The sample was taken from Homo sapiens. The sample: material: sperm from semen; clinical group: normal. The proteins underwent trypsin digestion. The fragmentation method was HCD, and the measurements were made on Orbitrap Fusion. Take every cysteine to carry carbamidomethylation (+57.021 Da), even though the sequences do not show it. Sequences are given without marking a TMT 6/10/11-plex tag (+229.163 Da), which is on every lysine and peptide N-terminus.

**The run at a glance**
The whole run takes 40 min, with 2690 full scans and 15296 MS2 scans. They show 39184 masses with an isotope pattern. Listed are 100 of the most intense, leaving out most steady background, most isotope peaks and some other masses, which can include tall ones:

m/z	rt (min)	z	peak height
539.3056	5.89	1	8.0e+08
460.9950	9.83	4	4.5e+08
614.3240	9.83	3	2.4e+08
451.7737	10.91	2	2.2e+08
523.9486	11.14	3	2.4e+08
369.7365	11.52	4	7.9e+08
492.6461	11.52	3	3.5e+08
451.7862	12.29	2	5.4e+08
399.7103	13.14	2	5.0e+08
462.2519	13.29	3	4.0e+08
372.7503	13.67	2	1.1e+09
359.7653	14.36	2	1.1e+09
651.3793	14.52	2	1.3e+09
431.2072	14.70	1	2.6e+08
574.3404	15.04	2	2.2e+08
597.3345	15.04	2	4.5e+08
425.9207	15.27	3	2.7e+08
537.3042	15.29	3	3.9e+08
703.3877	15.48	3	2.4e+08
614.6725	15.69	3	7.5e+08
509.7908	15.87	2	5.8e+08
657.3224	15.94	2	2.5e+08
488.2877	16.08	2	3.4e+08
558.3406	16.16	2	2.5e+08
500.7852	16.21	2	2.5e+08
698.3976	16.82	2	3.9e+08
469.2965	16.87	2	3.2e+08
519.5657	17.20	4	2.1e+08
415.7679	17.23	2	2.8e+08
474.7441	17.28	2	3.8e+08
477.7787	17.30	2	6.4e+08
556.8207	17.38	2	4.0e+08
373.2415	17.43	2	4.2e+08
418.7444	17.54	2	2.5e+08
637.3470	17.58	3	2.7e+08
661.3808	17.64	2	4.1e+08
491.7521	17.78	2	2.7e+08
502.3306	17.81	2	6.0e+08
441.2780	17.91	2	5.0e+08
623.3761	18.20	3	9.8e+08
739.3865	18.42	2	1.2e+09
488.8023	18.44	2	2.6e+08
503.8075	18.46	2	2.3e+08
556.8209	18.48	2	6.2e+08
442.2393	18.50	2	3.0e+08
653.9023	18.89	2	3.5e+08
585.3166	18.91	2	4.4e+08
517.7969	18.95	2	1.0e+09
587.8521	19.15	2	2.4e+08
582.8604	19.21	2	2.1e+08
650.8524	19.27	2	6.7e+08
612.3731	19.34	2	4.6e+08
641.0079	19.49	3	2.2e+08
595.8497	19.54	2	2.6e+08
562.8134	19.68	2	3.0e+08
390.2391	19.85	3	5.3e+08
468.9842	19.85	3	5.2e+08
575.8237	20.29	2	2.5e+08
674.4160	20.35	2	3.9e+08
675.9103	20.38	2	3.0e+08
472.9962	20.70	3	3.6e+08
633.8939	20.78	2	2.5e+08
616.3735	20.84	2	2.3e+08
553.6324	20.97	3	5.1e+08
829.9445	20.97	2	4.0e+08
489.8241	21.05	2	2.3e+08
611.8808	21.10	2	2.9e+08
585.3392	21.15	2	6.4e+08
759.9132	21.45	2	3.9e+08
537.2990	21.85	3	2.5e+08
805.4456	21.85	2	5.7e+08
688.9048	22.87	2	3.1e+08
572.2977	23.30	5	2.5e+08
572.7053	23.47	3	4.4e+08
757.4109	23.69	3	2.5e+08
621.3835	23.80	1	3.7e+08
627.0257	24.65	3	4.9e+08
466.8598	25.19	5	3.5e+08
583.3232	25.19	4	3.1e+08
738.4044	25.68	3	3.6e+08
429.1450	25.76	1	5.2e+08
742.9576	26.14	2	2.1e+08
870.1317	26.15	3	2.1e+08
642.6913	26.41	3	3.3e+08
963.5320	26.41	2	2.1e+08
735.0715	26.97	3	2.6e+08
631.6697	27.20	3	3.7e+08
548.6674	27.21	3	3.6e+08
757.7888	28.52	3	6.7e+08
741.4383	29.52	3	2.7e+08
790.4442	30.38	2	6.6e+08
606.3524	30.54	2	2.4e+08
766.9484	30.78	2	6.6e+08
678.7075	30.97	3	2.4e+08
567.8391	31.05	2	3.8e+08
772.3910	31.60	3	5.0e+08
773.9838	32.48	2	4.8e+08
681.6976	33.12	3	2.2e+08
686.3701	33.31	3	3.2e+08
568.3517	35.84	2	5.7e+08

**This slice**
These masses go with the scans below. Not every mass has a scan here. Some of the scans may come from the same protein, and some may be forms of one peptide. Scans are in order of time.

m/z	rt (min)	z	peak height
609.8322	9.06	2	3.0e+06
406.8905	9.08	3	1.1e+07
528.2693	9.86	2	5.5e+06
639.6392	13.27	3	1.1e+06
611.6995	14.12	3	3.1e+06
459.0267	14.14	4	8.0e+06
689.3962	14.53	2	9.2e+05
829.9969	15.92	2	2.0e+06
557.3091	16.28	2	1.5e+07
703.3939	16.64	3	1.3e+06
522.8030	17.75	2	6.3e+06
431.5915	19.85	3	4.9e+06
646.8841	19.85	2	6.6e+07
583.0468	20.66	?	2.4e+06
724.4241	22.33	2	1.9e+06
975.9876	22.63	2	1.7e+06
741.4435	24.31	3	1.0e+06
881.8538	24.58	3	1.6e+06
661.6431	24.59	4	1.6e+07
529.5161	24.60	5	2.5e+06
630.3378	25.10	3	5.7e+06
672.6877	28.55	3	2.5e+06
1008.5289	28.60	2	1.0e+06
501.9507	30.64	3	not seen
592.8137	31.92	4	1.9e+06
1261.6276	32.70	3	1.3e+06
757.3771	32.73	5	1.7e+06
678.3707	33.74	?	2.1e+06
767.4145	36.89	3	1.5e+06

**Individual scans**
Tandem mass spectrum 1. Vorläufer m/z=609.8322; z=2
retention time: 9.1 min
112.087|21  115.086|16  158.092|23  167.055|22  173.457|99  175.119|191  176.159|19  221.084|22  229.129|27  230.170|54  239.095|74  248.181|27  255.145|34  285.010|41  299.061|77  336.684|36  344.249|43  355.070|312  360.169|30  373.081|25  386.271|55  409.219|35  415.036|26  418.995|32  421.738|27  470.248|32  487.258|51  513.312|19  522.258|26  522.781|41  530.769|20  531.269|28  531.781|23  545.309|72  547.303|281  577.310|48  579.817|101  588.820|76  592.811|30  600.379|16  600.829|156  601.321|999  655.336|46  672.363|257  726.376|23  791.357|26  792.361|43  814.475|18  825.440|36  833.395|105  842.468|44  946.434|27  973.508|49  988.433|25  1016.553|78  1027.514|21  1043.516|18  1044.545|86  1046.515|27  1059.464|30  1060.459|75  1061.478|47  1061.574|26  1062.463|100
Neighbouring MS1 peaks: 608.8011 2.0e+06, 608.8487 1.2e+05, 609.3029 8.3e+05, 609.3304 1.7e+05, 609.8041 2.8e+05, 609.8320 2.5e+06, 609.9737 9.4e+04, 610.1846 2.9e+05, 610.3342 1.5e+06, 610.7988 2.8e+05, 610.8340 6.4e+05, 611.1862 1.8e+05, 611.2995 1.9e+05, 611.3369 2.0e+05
Matches:
#1 RGNDAVMAR (98%)
From: Cytoplasmic aconitate hydratase (ACO1, P21399)
Peaks accounted for: 601.321: precursor-NH3++ | 547.303: y5 | 672.363: b4 | 175.119: y1 | 600.829: precursor-H2O++ | 833.395: y8 | 1044.545: b8 | 1016.553: a8 | 386.271: b1 | 230.170: cleaved tag | 487.258: b7++ | 973.508: b7 | 655.336: b4-NH3 | 842.468: b6 | 522.781: b8++ | 336.684: b4++ | 825.440: b6-NH3 | 360.169: y3-NH3 | 421.738: b6++ | 229.129: y2-NH3 | 158.092: y1-NH3 | 726.376: b5-NH3 | 112.087: R-NH3 immonium | 1027.514: b8-NH3 | 814.475: a6

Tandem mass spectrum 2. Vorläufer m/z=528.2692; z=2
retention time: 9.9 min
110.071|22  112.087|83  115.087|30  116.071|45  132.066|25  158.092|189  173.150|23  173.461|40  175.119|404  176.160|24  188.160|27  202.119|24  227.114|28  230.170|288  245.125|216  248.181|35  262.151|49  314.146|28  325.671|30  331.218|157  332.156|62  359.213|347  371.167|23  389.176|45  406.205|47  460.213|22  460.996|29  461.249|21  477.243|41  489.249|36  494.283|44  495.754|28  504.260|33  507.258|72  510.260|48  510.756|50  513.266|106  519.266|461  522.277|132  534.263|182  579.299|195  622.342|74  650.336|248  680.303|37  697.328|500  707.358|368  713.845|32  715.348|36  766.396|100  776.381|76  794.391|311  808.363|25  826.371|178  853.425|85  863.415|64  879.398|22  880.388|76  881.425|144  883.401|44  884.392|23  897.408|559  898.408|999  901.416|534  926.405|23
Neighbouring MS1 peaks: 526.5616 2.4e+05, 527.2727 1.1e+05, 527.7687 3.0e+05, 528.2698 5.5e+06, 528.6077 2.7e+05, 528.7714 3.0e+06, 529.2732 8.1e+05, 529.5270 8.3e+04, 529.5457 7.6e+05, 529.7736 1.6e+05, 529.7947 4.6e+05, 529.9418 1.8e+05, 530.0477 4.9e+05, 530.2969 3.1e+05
Matches:
#1 EYGAGSSR (99%)
From: Cytoplasmic aconitate hydratase (ACO1, P21399)
Peaks accounted for: 697.328: y7 | 519.266: precursor-H2O++ | 175.119: y1 | 707.358: b5 | 359.213: b1 | 794.391: b6 | 230.170: cleaved tag | 650.336: b4 | 245.125: y2-NH3 | 579.299: b3 | 158.092: y1-NH3 | 534.263: y6 | 331.218: a1 | 881.425: b7 | 522.277: b2 | 766.396: a6 | 853.425: a7 | 112.087: R-NH3 immonium | 776.381: b6-H2O | 622.342: a4 | 863.415: b7-H2O | 332.156: y3-NH3 | 262.151: y2 | 406.205: y4 | 389.176: y4-NH3 | 494.283: a2 | 477.243: y5 | 680.303: y7-NH3 | 460.213: y5-NH3

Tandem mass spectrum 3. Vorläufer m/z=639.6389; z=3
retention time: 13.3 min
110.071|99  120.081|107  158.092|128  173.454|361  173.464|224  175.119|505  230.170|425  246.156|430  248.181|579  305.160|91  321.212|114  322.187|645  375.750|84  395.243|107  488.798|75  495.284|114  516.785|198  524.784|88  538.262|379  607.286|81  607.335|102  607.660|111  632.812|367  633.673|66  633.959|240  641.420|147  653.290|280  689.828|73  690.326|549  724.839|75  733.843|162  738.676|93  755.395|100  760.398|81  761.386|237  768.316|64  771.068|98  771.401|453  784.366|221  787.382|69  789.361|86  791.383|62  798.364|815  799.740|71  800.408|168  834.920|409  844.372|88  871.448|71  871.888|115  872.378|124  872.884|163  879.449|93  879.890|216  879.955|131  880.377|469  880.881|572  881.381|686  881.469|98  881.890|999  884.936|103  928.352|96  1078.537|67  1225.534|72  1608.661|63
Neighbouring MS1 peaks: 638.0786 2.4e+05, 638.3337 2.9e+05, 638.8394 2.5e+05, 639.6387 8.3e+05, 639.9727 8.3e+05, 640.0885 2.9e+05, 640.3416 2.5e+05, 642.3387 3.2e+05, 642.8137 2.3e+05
Matches:
#1 CKNQCDDSEFR (99%)
From: Beta-defensin 112 (DEFB112, Q30KQ8)
Peaks accounted for: 798.364: b9++ | 322.187: y2 | 690.326: b7++ | 175.119: y1 | 230.170: cleaved tag | 538.262: y4 | 632.812: b6++ | 653.290: y5 | 633.959: precursor-NH3+++ | 733.843: b8++ | 158.092: y1-NH3 | 495.284: b4++ | 120.081: F immonium | 928.352: y7 | 305.160: y2-NH3 | 789.361: b9-H2O++ | 760.398: int KNQC | 724.839: b8-H2O++ | 768.316: y6

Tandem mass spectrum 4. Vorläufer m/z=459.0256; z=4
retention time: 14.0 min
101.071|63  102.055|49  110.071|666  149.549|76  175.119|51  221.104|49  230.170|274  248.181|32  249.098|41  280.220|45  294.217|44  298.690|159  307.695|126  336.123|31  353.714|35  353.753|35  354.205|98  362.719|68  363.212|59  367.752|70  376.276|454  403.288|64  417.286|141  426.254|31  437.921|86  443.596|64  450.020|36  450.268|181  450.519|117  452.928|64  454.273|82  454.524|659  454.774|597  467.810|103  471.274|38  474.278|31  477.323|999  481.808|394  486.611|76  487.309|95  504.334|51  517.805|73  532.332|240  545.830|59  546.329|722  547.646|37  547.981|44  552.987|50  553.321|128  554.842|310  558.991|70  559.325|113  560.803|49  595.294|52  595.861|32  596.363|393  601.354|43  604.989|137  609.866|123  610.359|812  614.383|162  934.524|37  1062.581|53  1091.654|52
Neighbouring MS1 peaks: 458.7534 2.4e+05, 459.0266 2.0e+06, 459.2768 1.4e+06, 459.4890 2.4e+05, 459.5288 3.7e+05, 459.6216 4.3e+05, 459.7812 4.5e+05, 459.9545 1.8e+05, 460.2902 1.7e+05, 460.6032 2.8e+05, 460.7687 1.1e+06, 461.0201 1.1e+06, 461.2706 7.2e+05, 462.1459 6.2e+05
Matches:
#1 KFVEEQHTK (99%)
From: Synapse-associated protein 1 (SYAP1, Q96A49)
Peaks accounted for: 477.323: y2 | 610.359: b6++ | 546.329: b5++ | 110.071: H immonium | 454.524: precursor-H2O++++ | 454.774: precursor-NH3++++ | 376.276: y1 | 481.808: b4++ | 230.170: cleaved tag | 614.383: y3 | 298.690: y3-H2O++ | 417.286: b3++ | 307.695: y3++ | 486.611: b8+++ | 367.752: b2++ | 362.719: y4-H2O++ | 452.928: b7+++ | 101.071: Q immonium | 363.212: y4-NH3++ | 1091.654: b5 | 102.055: E immonium | 294.217: b1++ | 601.354: b6-H2O++

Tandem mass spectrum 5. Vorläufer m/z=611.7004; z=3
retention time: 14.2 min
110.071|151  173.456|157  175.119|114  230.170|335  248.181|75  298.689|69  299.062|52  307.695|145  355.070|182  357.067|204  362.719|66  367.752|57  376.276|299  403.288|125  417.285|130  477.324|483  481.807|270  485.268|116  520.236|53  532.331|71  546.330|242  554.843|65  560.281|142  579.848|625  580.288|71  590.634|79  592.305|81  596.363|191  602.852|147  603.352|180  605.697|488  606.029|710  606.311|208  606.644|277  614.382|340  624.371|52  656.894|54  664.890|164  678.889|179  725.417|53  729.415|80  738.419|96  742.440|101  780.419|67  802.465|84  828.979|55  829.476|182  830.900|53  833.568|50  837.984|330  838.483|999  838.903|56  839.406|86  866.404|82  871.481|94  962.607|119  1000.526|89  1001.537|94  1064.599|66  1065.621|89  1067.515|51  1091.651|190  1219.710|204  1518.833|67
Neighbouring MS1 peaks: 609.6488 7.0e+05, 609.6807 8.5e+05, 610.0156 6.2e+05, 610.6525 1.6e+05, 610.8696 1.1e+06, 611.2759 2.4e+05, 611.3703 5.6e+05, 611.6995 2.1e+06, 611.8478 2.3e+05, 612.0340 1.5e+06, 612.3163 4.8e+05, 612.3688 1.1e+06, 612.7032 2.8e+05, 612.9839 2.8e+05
Same neutral mass as scan 4, at another charge and at about the same time. Recurring here: that scan's b3++, b4++, b5, b5++, y1, y2, y3 and y3++.
Matches:
#1 KFVEEQHTK (99%)
From: Synapse-associated protein 1 (SYAP1, Q96A49)
Peaks accounted for: 606.029: precursor-NH3+++ | 605.697: precursor-H2O+++ | 477.324: y2 | 614.382: y3 | 230.170: cleaved tag | 376.276: y1 | 481.807: b4++ | 546.330: b5++ | 1219.710: b6 | 1091.651: b5 | 678.889: b7++ | 110.071: H immonium | 307.695: y3++ | 417.285: b3++ | 962.607: b4 | 742.440: y4 | 1001.537: y6 isotope | 871.481: y5 | 1000.526: y6 | 729.415: b8++ | 298.689: y3-H2O++ | 362.719: y4-H2O++ | 367.752: b2++ | 725.417: y4-NH3 | 833.568: b3

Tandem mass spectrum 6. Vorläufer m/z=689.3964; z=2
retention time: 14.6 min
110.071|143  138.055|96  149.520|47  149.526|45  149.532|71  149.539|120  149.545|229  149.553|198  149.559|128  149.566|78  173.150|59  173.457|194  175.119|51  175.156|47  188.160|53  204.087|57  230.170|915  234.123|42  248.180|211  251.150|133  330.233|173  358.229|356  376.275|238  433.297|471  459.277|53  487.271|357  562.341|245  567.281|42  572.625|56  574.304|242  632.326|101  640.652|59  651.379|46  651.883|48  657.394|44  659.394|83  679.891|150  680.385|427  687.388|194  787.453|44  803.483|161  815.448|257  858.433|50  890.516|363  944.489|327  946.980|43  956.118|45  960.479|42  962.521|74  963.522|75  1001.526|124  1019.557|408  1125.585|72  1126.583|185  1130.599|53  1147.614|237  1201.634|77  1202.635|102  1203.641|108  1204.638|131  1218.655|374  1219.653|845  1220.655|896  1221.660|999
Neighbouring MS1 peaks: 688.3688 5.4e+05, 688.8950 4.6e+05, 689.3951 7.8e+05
Matches:
#1 QESLQEGK isolated at M+1 (99%)
From: Sperm flagellar protein 2 (SPEF2, Q9C093)
Peaks accounted for: 230.170: cleaved tag | 433.297: y2 | 680.385: precursor-NH3++ | 1019.557: y7 | 890.516: y6 | 487.271: b2 | 358.229: b1 | 944.489: b6 | 815.448: b5 | 562.341: y3 | 574.304: b3 | 376.275: y1 | 687.388: b4 | 330.233: a1 | 803.483: y5 | 679.891: precursor-H2O++ | 659.394: a4 | 459.277: a2 | 787.453: a5

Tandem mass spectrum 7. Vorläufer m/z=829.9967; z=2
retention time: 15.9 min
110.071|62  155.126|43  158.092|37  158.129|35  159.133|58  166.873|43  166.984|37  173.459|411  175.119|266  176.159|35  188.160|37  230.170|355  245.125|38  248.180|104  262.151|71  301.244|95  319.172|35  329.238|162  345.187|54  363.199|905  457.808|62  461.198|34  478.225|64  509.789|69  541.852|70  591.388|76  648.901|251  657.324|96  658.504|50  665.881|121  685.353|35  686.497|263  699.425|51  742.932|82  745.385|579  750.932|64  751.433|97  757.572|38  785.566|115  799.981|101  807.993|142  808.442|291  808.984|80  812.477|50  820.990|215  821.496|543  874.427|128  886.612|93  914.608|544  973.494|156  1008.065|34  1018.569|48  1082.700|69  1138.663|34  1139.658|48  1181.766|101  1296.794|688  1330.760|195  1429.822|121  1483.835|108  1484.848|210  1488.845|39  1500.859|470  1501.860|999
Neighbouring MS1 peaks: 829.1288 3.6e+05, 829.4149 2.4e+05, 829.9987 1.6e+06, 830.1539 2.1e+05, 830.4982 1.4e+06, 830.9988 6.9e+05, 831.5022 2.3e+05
Matches:
#1 VKVEPAVDTSR (99%)
From: Filamin-B (FLNB, O75369)
Peaks accounted for: 363.199: y3 | 1296.794: b8 | 745.385: y7 | 914.608: b4 | 230.170: cleaved tag | 175.119: y1 | 686.497: b2 | 648.901: b8++ | 820.990: precursor-H2O++ | 1330.760: y10 | 329.238: b1 | 973.494: y9 | 874.427: y8 | 665.881: y10++ | 785.566: b3 | 1181.766: b7 | 301.244: a1 | 886.612: a4 | 591.388: b7++ | 262.151: y2 | 541.852: b6++ | 1082.700: b6 | 478.225: y4 | 345.187: y3-H2O | 699.425: b9++ | 658.504: a2 | 245.125: y2-NH3 | 757.572: a3 | 158.092: y1-NH3 | 461.198: y4-NH3

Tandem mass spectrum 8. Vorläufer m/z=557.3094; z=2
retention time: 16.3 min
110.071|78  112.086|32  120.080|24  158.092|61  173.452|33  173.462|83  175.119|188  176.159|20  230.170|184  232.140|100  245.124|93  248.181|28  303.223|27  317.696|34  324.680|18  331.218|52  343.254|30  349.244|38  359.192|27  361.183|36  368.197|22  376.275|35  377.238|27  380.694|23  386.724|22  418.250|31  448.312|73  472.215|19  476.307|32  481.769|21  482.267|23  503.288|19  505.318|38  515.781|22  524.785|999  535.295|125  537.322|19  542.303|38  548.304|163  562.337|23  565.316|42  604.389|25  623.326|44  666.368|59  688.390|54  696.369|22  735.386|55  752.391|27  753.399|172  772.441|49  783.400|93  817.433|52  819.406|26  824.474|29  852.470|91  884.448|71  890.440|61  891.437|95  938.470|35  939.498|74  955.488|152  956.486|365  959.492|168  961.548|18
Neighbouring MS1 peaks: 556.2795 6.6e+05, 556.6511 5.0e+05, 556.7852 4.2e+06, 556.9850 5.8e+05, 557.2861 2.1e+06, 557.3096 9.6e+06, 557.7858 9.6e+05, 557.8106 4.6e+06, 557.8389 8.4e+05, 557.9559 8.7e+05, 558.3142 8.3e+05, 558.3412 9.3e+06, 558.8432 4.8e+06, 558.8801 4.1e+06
Matches:
#1 TSFTSVSR (99%)
From: Keratin, type II cytoskeletal 5 (KRT5, P13647) (or a close relative), a common contaminant
Peaks accounted for: 175.119: y1 | 230.170: cleaved tag | 753.399: b5 | 548.304: precursor-H2O++ | 245.124: y2-NH3 | 783.400: y7 | 852.470: b6 | 939.498: b7 | 158.092: y1-NH3 | 666.368: b4 | 735.386: b5-H2O | 331.218: b1 | 565.316: b3 | 112.086: R-NH3 immonium | 418.250: b2 | 824.474: a6 | 303.223: a1 | 120.080: F immonium | 696.369: y6 | 537.322: a3

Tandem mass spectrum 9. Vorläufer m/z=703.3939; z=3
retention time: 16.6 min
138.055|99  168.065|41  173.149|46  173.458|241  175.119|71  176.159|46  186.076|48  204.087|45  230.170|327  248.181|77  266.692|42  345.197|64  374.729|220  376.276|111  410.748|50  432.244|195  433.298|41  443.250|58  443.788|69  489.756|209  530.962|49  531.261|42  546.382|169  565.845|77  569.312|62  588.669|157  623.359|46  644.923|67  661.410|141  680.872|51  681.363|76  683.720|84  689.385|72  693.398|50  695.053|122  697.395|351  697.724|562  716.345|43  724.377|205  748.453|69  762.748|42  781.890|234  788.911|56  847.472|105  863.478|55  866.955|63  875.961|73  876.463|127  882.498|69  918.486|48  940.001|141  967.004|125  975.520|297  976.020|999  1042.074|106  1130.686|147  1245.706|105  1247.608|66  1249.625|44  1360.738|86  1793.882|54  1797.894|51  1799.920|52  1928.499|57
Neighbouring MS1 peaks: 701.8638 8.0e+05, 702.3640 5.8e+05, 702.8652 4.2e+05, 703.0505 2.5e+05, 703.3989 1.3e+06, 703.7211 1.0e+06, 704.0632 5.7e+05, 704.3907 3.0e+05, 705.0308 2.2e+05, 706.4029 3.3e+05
Matches:
#1 DSIKLDDDSERK (90%)
From: Cullin-associated NEDD8-dissociated protein 1 (CAND1, Q86VP6)
Peaks accounted for: 697.724: precursor-NH3+++ | 697.395: precursor-H2O+++ | 230.170: cleaved tag | 374.729: y4++ | 489.756: y6++ | 432.244: y5++ | 588.669: y11+++ | 1130.686: b6 | 376.276: y1 | 1245.706: b7 | 1360.738: b8 | 565.845: b6++ | 748.453: y4 | 882.498: y11++ | 345.197: b1 | 866.955: b11++ | 788.911: b10++ | 863.478: y5 | 680.872: b8++ | 623.359: b7++ | 266.692: y2++

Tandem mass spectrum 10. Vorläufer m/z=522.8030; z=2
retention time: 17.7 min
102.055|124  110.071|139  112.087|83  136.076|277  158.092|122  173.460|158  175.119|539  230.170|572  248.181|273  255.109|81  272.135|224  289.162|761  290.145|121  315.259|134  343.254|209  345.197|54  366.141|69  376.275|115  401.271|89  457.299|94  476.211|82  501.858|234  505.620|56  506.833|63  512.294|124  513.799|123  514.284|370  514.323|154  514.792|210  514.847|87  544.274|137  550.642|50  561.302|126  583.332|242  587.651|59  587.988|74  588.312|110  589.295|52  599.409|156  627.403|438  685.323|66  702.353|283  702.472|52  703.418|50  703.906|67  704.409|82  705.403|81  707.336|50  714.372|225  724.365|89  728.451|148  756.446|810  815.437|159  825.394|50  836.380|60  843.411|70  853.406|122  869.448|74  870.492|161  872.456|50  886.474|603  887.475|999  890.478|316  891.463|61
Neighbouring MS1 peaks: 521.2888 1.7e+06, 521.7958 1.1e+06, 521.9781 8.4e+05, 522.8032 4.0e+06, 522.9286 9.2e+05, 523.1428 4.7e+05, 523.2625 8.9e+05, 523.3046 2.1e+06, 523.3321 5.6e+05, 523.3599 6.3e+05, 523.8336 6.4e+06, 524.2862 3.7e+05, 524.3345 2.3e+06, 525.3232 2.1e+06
Matches:
#1 LNGLENR (99%)
From: Filamin-B (FLNB, O75369)
Peaks accounted for: 756.446: b5 | 289.162: y2 | 230.170: cleaved tag | 175.119: y1 | 627.403: b4 | 702.353: y6 | 272.135: y2-NH3 | 343.254: b1 | 870.492: b6 | 599.409: a4 | 514.323: b3 | 728.451: a5 | 315.259: a1 | 102.055: E immonium | 513.799: precursor-H2O++ | 158.092: y1-NH3 | 588.312: y5 | 457.299: b2 | 112.087: R-NH3 immonium | 685.323: y6-NH3

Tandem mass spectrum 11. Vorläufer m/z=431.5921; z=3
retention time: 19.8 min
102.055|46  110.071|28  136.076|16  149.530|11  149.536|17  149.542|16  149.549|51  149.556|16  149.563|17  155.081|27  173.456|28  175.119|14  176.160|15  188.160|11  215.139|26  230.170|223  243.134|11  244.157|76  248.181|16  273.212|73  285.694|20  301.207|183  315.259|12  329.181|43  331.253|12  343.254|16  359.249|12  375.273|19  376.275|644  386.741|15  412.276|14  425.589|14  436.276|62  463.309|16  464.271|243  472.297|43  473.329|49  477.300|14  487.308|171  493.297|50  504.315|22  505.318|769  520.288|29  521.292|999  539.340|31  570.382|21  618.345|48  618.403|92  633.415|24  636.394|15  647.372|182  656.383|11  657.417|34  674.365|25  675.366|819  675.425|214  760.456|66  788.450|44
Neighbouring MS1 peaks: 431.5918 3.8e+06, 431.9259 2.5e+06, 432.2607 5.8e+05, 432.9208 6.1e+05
Matches:
#1 AYGPGLEK (99%)
From: Filamin-B (FLNB, O75369)
Peaks accounted for: 521.292: b3 | 675.366: b5 | 505.318: y2 | 376.275: y1 | 464.271: b2 | 230.170: cleaved tag | 675.425: y4 | 301.207: b1 | 647.372: a5 | 487.308: y2-H2O | 618.403: y3 | 244.157: y2-H2O++ | 273.212: a1 | 760.456: a6 | 436.276: a2 | 493.297: a3 | 618.345: b4 | 102.055: E immonium | 788.450: b6 | 657.417: y4-H2O | 155.081: int GP | 215.139: int LE-CO | 136.076: Y immonium | 386.741: y5++ | 425.589: precursor-H2O+++ | 359.249: y1-NH3 | 243.134: int LE

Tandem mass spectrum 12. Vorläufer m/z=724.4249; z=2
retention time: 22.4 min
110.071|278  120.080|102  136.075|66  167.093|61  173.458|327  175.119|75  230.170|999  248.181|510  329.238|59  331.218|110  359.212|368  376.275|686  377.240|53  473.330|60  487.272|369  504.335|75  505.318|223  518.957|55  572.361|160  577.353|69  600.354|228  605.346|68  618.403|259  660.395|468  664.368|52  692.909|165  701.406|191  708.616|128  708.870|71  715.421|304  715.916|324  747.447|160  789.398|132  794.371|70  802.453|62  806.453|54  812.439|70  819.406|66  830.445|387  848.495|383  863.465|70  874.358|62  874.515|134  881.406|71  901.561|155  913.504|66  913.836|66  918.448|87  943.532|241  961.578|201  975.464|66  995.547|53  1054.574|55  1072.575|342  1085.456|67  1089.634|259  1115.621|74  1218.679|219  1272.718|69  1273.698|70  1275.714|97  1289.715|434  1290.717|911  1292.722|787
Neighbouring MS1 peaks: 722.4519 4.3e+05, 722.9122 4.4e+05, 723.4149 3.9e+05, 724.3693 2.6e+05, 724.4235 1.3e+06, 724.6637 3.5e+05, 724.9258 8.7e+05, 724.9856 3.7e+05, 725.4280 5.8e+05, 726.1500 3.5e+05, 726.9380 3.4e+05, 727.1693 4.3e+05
Matches:
#1 EQLTELEK (99%)
From: Sperm flagellar protein 2 (SPEF2, Q9C093)
Peaks accounted for: 230.170: cleaved tag | 376.275: y1 | 830.445: b5 | 848.495: y5 | 487.272: b2 | 359.212: b1 | 1072.575: b7 | 715.916: precursor-NH3++ | 715.421: precursor-H2O++ | 1089.634: y7 | 618.403: y3 | 943.532: b6 | 600.354: b3 | 505.318: y2 | 961.578: y6 | 701.406: b4 | 572.361: a3 | 747.447: y4 | 331.218: a1 | 812.439: b5-H2O | 802.453: a5

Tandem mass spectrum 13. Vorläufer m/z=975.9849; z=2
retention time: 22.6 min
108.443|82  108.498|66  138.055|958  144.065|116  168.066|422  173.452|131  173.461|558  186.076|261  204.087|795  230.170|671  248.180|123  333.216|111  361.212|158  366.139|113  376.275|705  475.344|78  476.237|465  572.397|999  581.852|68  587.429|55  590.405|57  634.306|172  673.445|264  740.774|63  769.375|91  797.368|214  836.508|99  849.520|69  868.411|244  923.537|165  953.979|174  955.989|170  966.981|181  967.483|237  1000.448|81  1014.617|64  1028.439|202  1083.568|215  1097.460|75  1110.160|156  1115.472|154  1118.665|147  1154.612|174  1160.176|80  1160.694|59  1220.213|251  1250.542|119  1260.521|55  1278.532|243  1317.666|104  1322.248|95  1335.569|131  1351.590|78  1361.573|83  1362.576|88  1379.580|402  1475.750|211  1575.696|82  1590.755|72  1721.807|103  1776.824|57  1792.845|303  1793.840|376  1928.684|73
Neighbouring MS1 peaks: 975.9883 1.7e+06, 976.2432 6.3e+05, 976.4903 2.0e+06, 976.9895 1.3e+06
Matches:
#1 MDGTYACSYTPVK (99%)
From: Filamin-B (FLNB, O75369)
Peaks accounted for: 572.397: y3 | 376.275: y1 | 230.170: cleaved tag | 476.237: b2 | 1379.580: b10 | 673.445: y4 | 868.411: b6 | 1278.532: b9 | 967.483: precursor-NH3++ | 1083.568: y7 | 797.368: b5 | 1475.750: y11 | 1028.439: b7 | 966.981: precursor-H2O++ | 1154.612: y8 | 634.306: b4 | 923.537: y6 | 361.212: b1 | 1115.472: b8 | 1250.542: a9 | 333.216: a1 | 1317.666: y9 | 836.508: y5 | 769.375: a5 | 1362.576: b10-H2O isotope | 1361.573: b10-H2O | 1575.696: b12 | 1000.448: a7 | 475.344: y2 | 1351.590: a10 | 1097.460: b8-H2O | 1590.755: y12 | 1260.521: b9-H2O

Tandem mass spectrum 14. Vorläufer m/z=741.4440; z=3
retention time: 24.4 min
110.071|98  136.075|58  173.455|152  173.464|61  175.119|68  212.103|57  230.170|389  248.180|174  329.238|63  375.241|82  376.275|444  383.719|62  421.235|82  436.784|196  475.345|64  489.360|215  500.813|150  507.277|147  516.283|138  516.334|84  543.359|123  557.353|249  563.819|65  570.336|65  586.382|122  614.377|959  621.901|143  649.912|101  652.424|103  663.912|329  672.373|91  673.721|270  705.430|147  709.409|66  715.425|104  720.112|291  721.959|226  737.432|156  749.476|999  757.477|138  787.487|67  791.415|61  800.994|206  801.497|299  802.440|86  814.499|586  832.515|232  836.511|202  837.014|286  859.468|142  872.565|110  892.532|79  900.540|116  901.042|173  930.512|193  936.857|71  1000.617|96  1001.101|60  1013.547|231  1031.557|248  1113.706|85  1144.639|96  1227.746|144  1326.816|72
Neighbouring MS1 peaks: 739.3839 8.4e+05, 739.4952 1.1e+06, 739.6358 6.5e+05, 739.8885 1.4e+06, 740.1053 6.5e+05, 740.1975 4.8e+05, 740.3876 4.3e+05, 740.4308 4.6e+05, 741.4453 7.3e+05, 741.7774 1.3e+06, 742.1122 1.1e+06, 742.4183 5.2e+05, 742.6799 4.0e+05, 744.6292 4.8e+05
Matches:
#1 KAVDAGLNVM[Oxidation]PYIK (99%)
From: Cytoplasmic aconitate hydratase (ACO1, P21399)
Peaks accounted for: 749.476: y4 | 614.377: b8++ | 376.275: y1 | 230.170: cleaved tag | 663.912: b9++ | 720.112: precursor-CH4SO+++ | 557.353: b7++ | 832.515: y5-CH4SO | 489.360: y2 | 436.784: b4++ | 737.432: b10++ | 500.813: b6++ | 1227.746: b8 | 872.565: b4 | 652.424: y3 | 1000.617: b6 | 1113.706: b7 | 375.241: y4++ | 1326.816: b9 | 136.075: Y immonium

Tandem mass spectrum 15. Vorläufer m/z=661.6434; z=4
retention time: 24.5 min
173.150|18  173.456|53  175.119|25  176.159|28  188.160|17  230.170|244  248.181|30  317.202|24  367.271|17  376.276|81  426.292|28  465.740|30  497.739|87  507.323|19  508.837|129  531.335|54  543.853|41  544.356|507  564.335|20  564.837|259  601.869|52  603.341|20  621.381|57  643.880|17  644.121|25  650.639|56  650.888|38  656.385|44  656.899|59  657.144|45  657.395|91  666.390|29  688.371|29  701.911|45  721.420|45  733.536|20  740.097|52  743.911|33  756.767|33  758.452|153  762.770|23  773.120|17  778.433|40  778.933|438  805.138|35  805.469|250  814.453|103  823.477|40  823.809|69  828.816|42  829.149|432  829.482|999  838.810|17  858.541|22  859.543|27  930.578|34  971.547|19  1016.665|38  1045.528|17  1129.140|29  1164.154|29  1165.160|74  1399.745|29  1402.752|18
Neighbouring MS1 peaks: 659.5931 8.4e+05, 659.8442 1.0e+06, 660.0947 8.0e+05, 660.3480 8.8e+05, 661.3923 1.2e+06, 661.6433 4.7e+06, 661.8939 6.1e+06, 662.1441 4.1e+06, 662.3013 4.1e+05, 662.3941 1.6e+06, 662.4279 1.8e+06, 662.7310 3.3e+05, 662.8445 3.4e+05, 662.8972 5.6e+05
Matches:
#1 PVTEKDLAEDAPWKK (99%)
From: Filamin-B (FLNB, O75369)
Peaks accounted for: 544.356: y5++ | 778.933: b10++ | 564.837: b6++ | 230.170: cleaved tag | 758.452: y9++ | 508.837: y4++ | 814.453: b11++ | 657.395: precursor-NH3++++ | 376.276: y1 | 656.899: b8++ | 621.381: b7++ | 740.097: y13+++ | 601.869: y6++ | 657.144: precursor-H2O++++ | 721.420: b9++ | 701.911: y8++ | 656.385: b4 | 1016.665: y4 | 756.767: b14+++ | 666.390: y7++ | 426.292: b2 | 733.536: y2 | 507.323: b5++ | 367.271: y2++ | 773.120: y14+++

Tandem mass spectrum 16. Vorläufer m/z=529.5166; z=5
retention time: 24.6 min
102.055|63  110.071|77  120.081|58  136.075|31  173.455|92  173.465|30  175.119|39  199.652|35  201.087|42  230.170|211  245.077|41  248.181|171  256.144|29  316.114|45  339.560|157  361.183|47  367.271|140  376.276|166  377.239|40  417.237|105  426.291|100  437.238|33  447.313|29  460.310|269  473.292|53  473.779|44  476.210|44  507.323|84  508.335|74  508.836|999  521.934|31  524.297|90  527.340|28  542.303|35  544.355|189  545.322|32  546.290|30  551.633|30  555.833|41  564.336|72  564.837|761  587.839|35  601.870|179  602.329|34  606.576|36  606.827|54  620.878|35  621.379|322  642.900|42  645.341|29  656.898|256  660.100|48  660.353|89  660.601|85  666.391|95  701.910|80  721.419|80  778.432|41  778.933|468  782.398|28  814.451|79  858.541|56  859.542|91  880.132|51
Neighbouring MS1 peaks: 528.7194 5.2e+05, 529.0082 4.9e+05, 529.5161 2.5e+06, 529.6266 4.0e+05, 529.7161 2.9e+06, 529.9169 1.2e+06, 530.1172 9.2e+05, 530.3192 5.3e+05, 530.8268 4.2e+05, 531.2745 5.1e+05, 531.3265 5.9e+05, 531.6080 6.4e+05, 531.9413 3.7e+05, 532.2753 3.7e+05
Same neutral mass as scan 15, in a different charge state and at about the same time. The peaks in common include that scan's b11++, y1, y2++, y4++, y5++, y6++, y7++ and y8++.
Matches:
#1 PVTEKDLAEDAPWKK (99%)
From: Filamin-B (FLNB, O75369)
Peaks accounted for: 508.836: y4++ | 564.837: b6++ | 778.933: b10++ | 621.379: b7++ | 460.310: y3++ | 656.898: b8++ | 230.170: cleaved tag | 544.355: y5++ | 601.870: y6++ | 376.276: y1 | 339.560: y4+++ | 367.271: y2++ | 426.291: b2 | 666.391: y7++ | 507.323: b5++ | 721.419: b9++ | 701.910: y8++ | 814.451: b11++ | 102.055: E immonium | 473.292: int KD | 316.114: int AED | 201.087: int AE | 245.077: int ED | 555.833: b6-H2O++ | 527.340: b3

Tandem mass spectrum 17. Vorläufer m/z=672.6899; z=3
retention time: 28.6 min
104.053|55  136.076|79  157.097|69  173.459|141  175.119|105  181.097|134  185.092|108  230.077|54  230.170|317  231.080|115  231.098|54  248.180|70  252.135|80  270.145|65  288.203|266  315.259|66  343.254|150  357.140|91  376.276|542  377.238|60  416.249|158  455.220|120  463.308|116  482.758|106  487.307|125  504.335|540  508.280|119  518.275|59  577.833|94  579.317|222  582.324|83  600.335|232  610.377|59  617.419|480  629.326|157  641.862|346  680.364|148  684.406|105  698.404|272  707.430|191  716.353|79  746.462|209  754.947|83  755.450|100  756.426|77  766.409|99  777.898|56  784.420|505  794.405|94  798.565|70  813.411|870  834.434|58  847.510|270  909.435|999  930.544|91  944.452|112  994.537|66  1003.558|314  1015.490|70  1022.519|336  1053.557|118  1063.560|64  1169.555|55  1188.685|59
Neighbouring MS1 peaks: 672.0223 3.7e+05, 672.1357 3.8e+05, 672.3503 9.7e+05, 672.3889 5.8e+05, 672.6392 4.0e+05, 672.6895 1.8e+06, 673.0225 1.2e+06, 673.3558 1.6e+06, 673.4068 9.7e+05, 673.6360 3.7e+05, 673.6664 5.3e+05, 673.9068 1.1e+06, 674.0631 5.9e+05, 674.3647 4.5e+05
Matches:
#1 FMATNDLM[Oxidation]TELQK (99%)
From: Cullin-associated NEDD8-dissociated protein 1 (CAND1, Q86VP6)
Peaks accounted for: 909.435: b6 | 376.276: y1 | 504.335: y2 | 617.419: y3 | 1022.519: b7 | 230.170: cleaved tag | 847.510: y5 | 579.317: b3 | 746.462: y4 | 680.364: b4 | 487.307: y2-NH3 | 508.280: b2 | 766.409: a5 | 794.405: b5 | 930.544: y6-CH4SO | 994.537: y6 | 377.238: b1 | 1169.555: b8 | 104.053: M immonium

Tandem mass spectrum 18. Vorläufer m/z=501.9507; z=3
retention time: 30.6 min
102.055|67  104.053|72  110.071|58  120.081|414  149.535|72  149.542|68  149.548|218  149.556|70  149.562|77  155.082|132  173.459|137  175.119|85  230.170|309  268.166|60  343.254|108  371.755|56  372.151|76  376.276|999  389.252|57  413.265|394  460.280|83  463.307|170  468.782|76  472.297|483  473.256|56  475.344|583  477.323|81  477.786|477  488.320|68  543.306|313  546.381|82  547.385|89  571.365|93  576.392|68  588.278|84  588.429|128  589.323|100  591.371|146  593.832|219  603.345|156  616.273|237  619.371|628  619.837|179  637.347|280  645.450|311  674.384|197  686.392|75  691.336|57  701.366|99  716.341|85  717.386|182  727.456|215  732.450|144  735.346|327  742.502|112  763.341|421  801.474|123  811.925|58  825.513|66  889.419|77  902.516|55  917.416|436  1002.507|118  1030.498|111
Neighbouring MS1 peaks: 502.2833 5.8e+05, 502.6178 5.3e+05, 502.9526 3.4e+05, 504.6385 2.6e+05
Matches:
#1 VMEQLADVTLR (90%)
From: TBC1 domain family member 8 (TBC1D8, O95759)
Peaks accounted for: 230.170: cleaved tag | 674.384: y6 | 717.386: b4 | 603.345: y5 | 589.323: b3 | 175.119: y1 | 460.280: b2 | 104.053: M immonium | 488.320: y4 | 102.055: E immonium | 389.252: y3

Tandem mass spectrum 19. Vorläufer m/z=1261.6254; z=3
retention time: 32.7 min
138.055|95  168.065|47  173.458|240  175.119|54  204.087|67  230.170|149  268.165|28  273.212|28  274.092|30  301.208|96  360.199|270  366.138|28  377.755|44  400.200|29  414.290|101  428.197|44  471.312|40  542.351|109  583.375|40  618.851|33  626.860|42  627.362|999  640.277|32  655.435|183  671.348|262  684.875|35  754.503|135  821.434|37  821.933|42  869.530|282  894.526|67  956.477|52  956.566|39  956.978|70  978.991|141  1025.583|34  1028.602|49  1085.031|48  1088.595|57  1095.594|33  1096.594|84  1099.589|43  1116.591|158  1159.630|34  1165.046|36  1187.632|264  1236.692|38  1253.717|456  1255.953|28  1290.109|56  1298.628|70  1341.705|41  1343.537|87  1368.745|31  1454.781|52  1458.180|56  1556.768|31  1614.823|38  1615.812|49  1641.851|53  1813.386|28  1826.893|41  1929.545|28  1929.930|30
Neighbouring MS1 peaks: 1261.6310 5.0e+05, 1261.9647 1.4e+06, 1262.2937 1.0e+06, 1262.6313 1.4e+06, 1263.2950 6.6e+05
Matches:
#1 ALGALVDSCAPGLCPDWESWDPQKPVDNAR (99%)
From: Filamin-B (FLNB, O75369)
Peaks accounted for: 627.362: y9++ | 1253.717: y9 | 869.530: b7 | 360.199: y3 | 1187.632: b10 | 671.348: y6 | 655.435: b5 | 1116.591: b9 | 230.170: cleaved tag | 978.991: y14++ | 754.503: b6 | 542.351: b4 | 414.290: b2 | 301.208: b1 | 1298.628: y20++ | 894.526: int PQKPVD | 1088.595: a9 | 1290.109: y20-NH3++ | 175.119: y1 | 1641.851: y12 | 1454.781: b13 | 1028.602: y7 | 1085.031: y16++ | 428.197: int PGLC | 821.933: y12++ isotope | 1826.893: b16 | 1341.705: b12 | 583.375: int PQK | 471.312: b3 | 956.566: b8 | 1236.692: y9-NH3 | 1614.823: b14 | 821.434: y12++ | 1165.046: y17++ | 684.875: y10++ | 1159.630: a10 | 618.851: y9-NH3++ | 640.277: int PGLCPD | 1556.768: b24++ | 1368.745: y10 | 268.165: int PGL | 273.212: a1 | 1255.953: precursor-NH3+++

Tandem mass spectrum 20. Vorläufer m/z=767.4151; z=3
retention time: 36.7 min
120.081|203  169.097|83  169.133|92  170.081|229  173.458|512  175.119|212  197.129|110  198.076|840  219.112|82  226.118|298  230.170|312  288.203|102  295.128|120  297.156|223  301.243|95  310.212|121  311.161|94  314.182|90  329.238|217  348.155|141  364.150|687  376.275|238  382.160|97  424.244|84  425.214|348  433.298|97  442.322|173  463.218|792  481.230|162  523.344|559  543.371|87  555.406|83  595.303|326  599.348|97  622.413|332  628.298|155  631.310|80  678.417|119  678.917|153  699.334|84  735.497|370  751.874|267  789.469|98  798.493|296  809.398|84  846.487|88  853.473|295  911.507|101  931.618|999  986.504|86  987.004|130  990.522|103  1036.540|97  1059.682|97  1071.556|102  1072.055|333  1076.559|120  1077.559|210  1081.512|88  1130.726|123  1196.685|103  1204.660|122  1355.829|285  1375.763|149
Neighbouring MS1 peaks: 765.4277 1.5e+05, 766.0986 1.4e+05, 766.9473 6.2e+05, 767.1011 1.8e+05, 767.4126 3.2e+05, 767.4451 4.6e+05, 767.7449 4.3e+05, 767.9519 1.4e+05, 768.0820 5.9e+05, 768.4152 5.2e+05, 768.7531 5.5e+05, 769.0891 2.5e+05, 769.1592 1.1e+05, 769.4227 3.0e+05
Matches: none found

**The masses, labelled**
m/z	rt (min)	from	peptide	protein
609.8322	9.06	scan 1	RGNDAVMAR	ACO1
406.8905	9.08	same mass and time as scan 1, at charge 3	RGNDAVMAR	ACO1
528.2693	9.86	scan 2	EYGAGSSR	ACO1
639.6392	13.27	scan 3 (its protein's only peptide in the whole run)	CKNQCDDSEFR	DEFB112 (rests on one peptide)
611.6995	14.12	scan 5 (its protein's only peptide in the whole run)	KFVEEQHTK	SYAP1 (rests on one peptide)
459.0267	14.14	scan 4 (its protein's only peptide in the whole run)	KFVEEQHTK	SYAP1 (rests on one peptide)
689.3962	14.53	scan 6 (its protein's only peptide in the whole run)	QESLQEGK isolated at M+1	SPEF2 (rests on one peptide)
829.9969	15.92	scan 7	VKVEPAVDTSR	FLNB
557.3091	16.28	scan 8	TSFTSVSR	KRT5 (or a close relative), a contaminant
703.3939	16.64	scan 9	DSIKLDDDSERK	CAND1
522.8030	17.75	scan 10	LNGLENR	FLNB
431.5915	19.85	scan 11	AYGPGLEK	FLNB
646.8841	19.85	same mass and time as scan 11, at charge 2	AYGPGLEK	FLNB
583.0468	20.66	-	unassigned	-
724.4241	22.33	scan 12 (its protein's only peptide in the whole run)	EQLTELEK	SPEF2 (rests on one peptide)
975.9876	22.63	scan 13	MDGTYACSYTPVK	FLNB
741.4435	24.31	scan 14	KAVDAGLNVM[Oxidation]PYIK	ACO1
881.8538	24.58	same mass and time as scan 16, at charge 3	PVTEKDLAEDAPWKK	FLNB
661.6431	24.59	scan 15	PVTEKDLAEDAPWKK	FLNB
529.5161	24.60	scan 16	PVTEKDLAEDAPWKK	FLNB
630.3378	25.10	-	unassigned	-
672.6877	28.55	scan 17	FMATNDLM[Oxidation]TELQK	CAND1
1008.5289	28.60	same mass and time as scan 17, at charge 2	FMATNDLM[Oxidation]TELQK	CAND1
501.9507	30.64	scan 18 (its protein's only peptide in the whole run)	VMEQLADVTLR	TBC1D8 (rests on one peptide)
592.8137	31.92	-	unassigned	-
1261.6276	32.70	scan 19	ALGALVDSCAPGLCPDWESWDPQKPVDNAR	FLNB
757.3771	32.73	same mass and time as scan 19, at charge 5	ALGALVDSCAPGLCPDWESWDPQKPVDNAR	FLNB
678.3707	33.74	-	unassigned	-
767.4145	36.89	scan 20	unassigned	-

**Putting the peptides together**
- Scans 1, 2 and 14: 3 peptides of Cytoplasmic aconitate hydratase (ACO1, P21399). These scans cover residues 455-468, 713-721 and 773-780 of its 889 residues.
- Scans 6 and 12: 2 peptides of Sperm flagellar protein 2 (SPEF2, Q9C093). These scans cover residues 488-495 and 953-960 of its 1822 residues.
- Scans 7, 10, 11, 13, 15, 16 and 19: 6 peptides of Filamin-B (FLNB, O75369). These scans cover residues 2-16, 170-199, 650-657, 700-712, 949-955 and 1220-1230 of its 2602 residues.
- Scans 9 and 17: 2 peptides of Cullin-associated NEDD8-dissociated protein 1 (CAND1, Q86VP6). These scans cover residues 24-48 of its 1230 residues.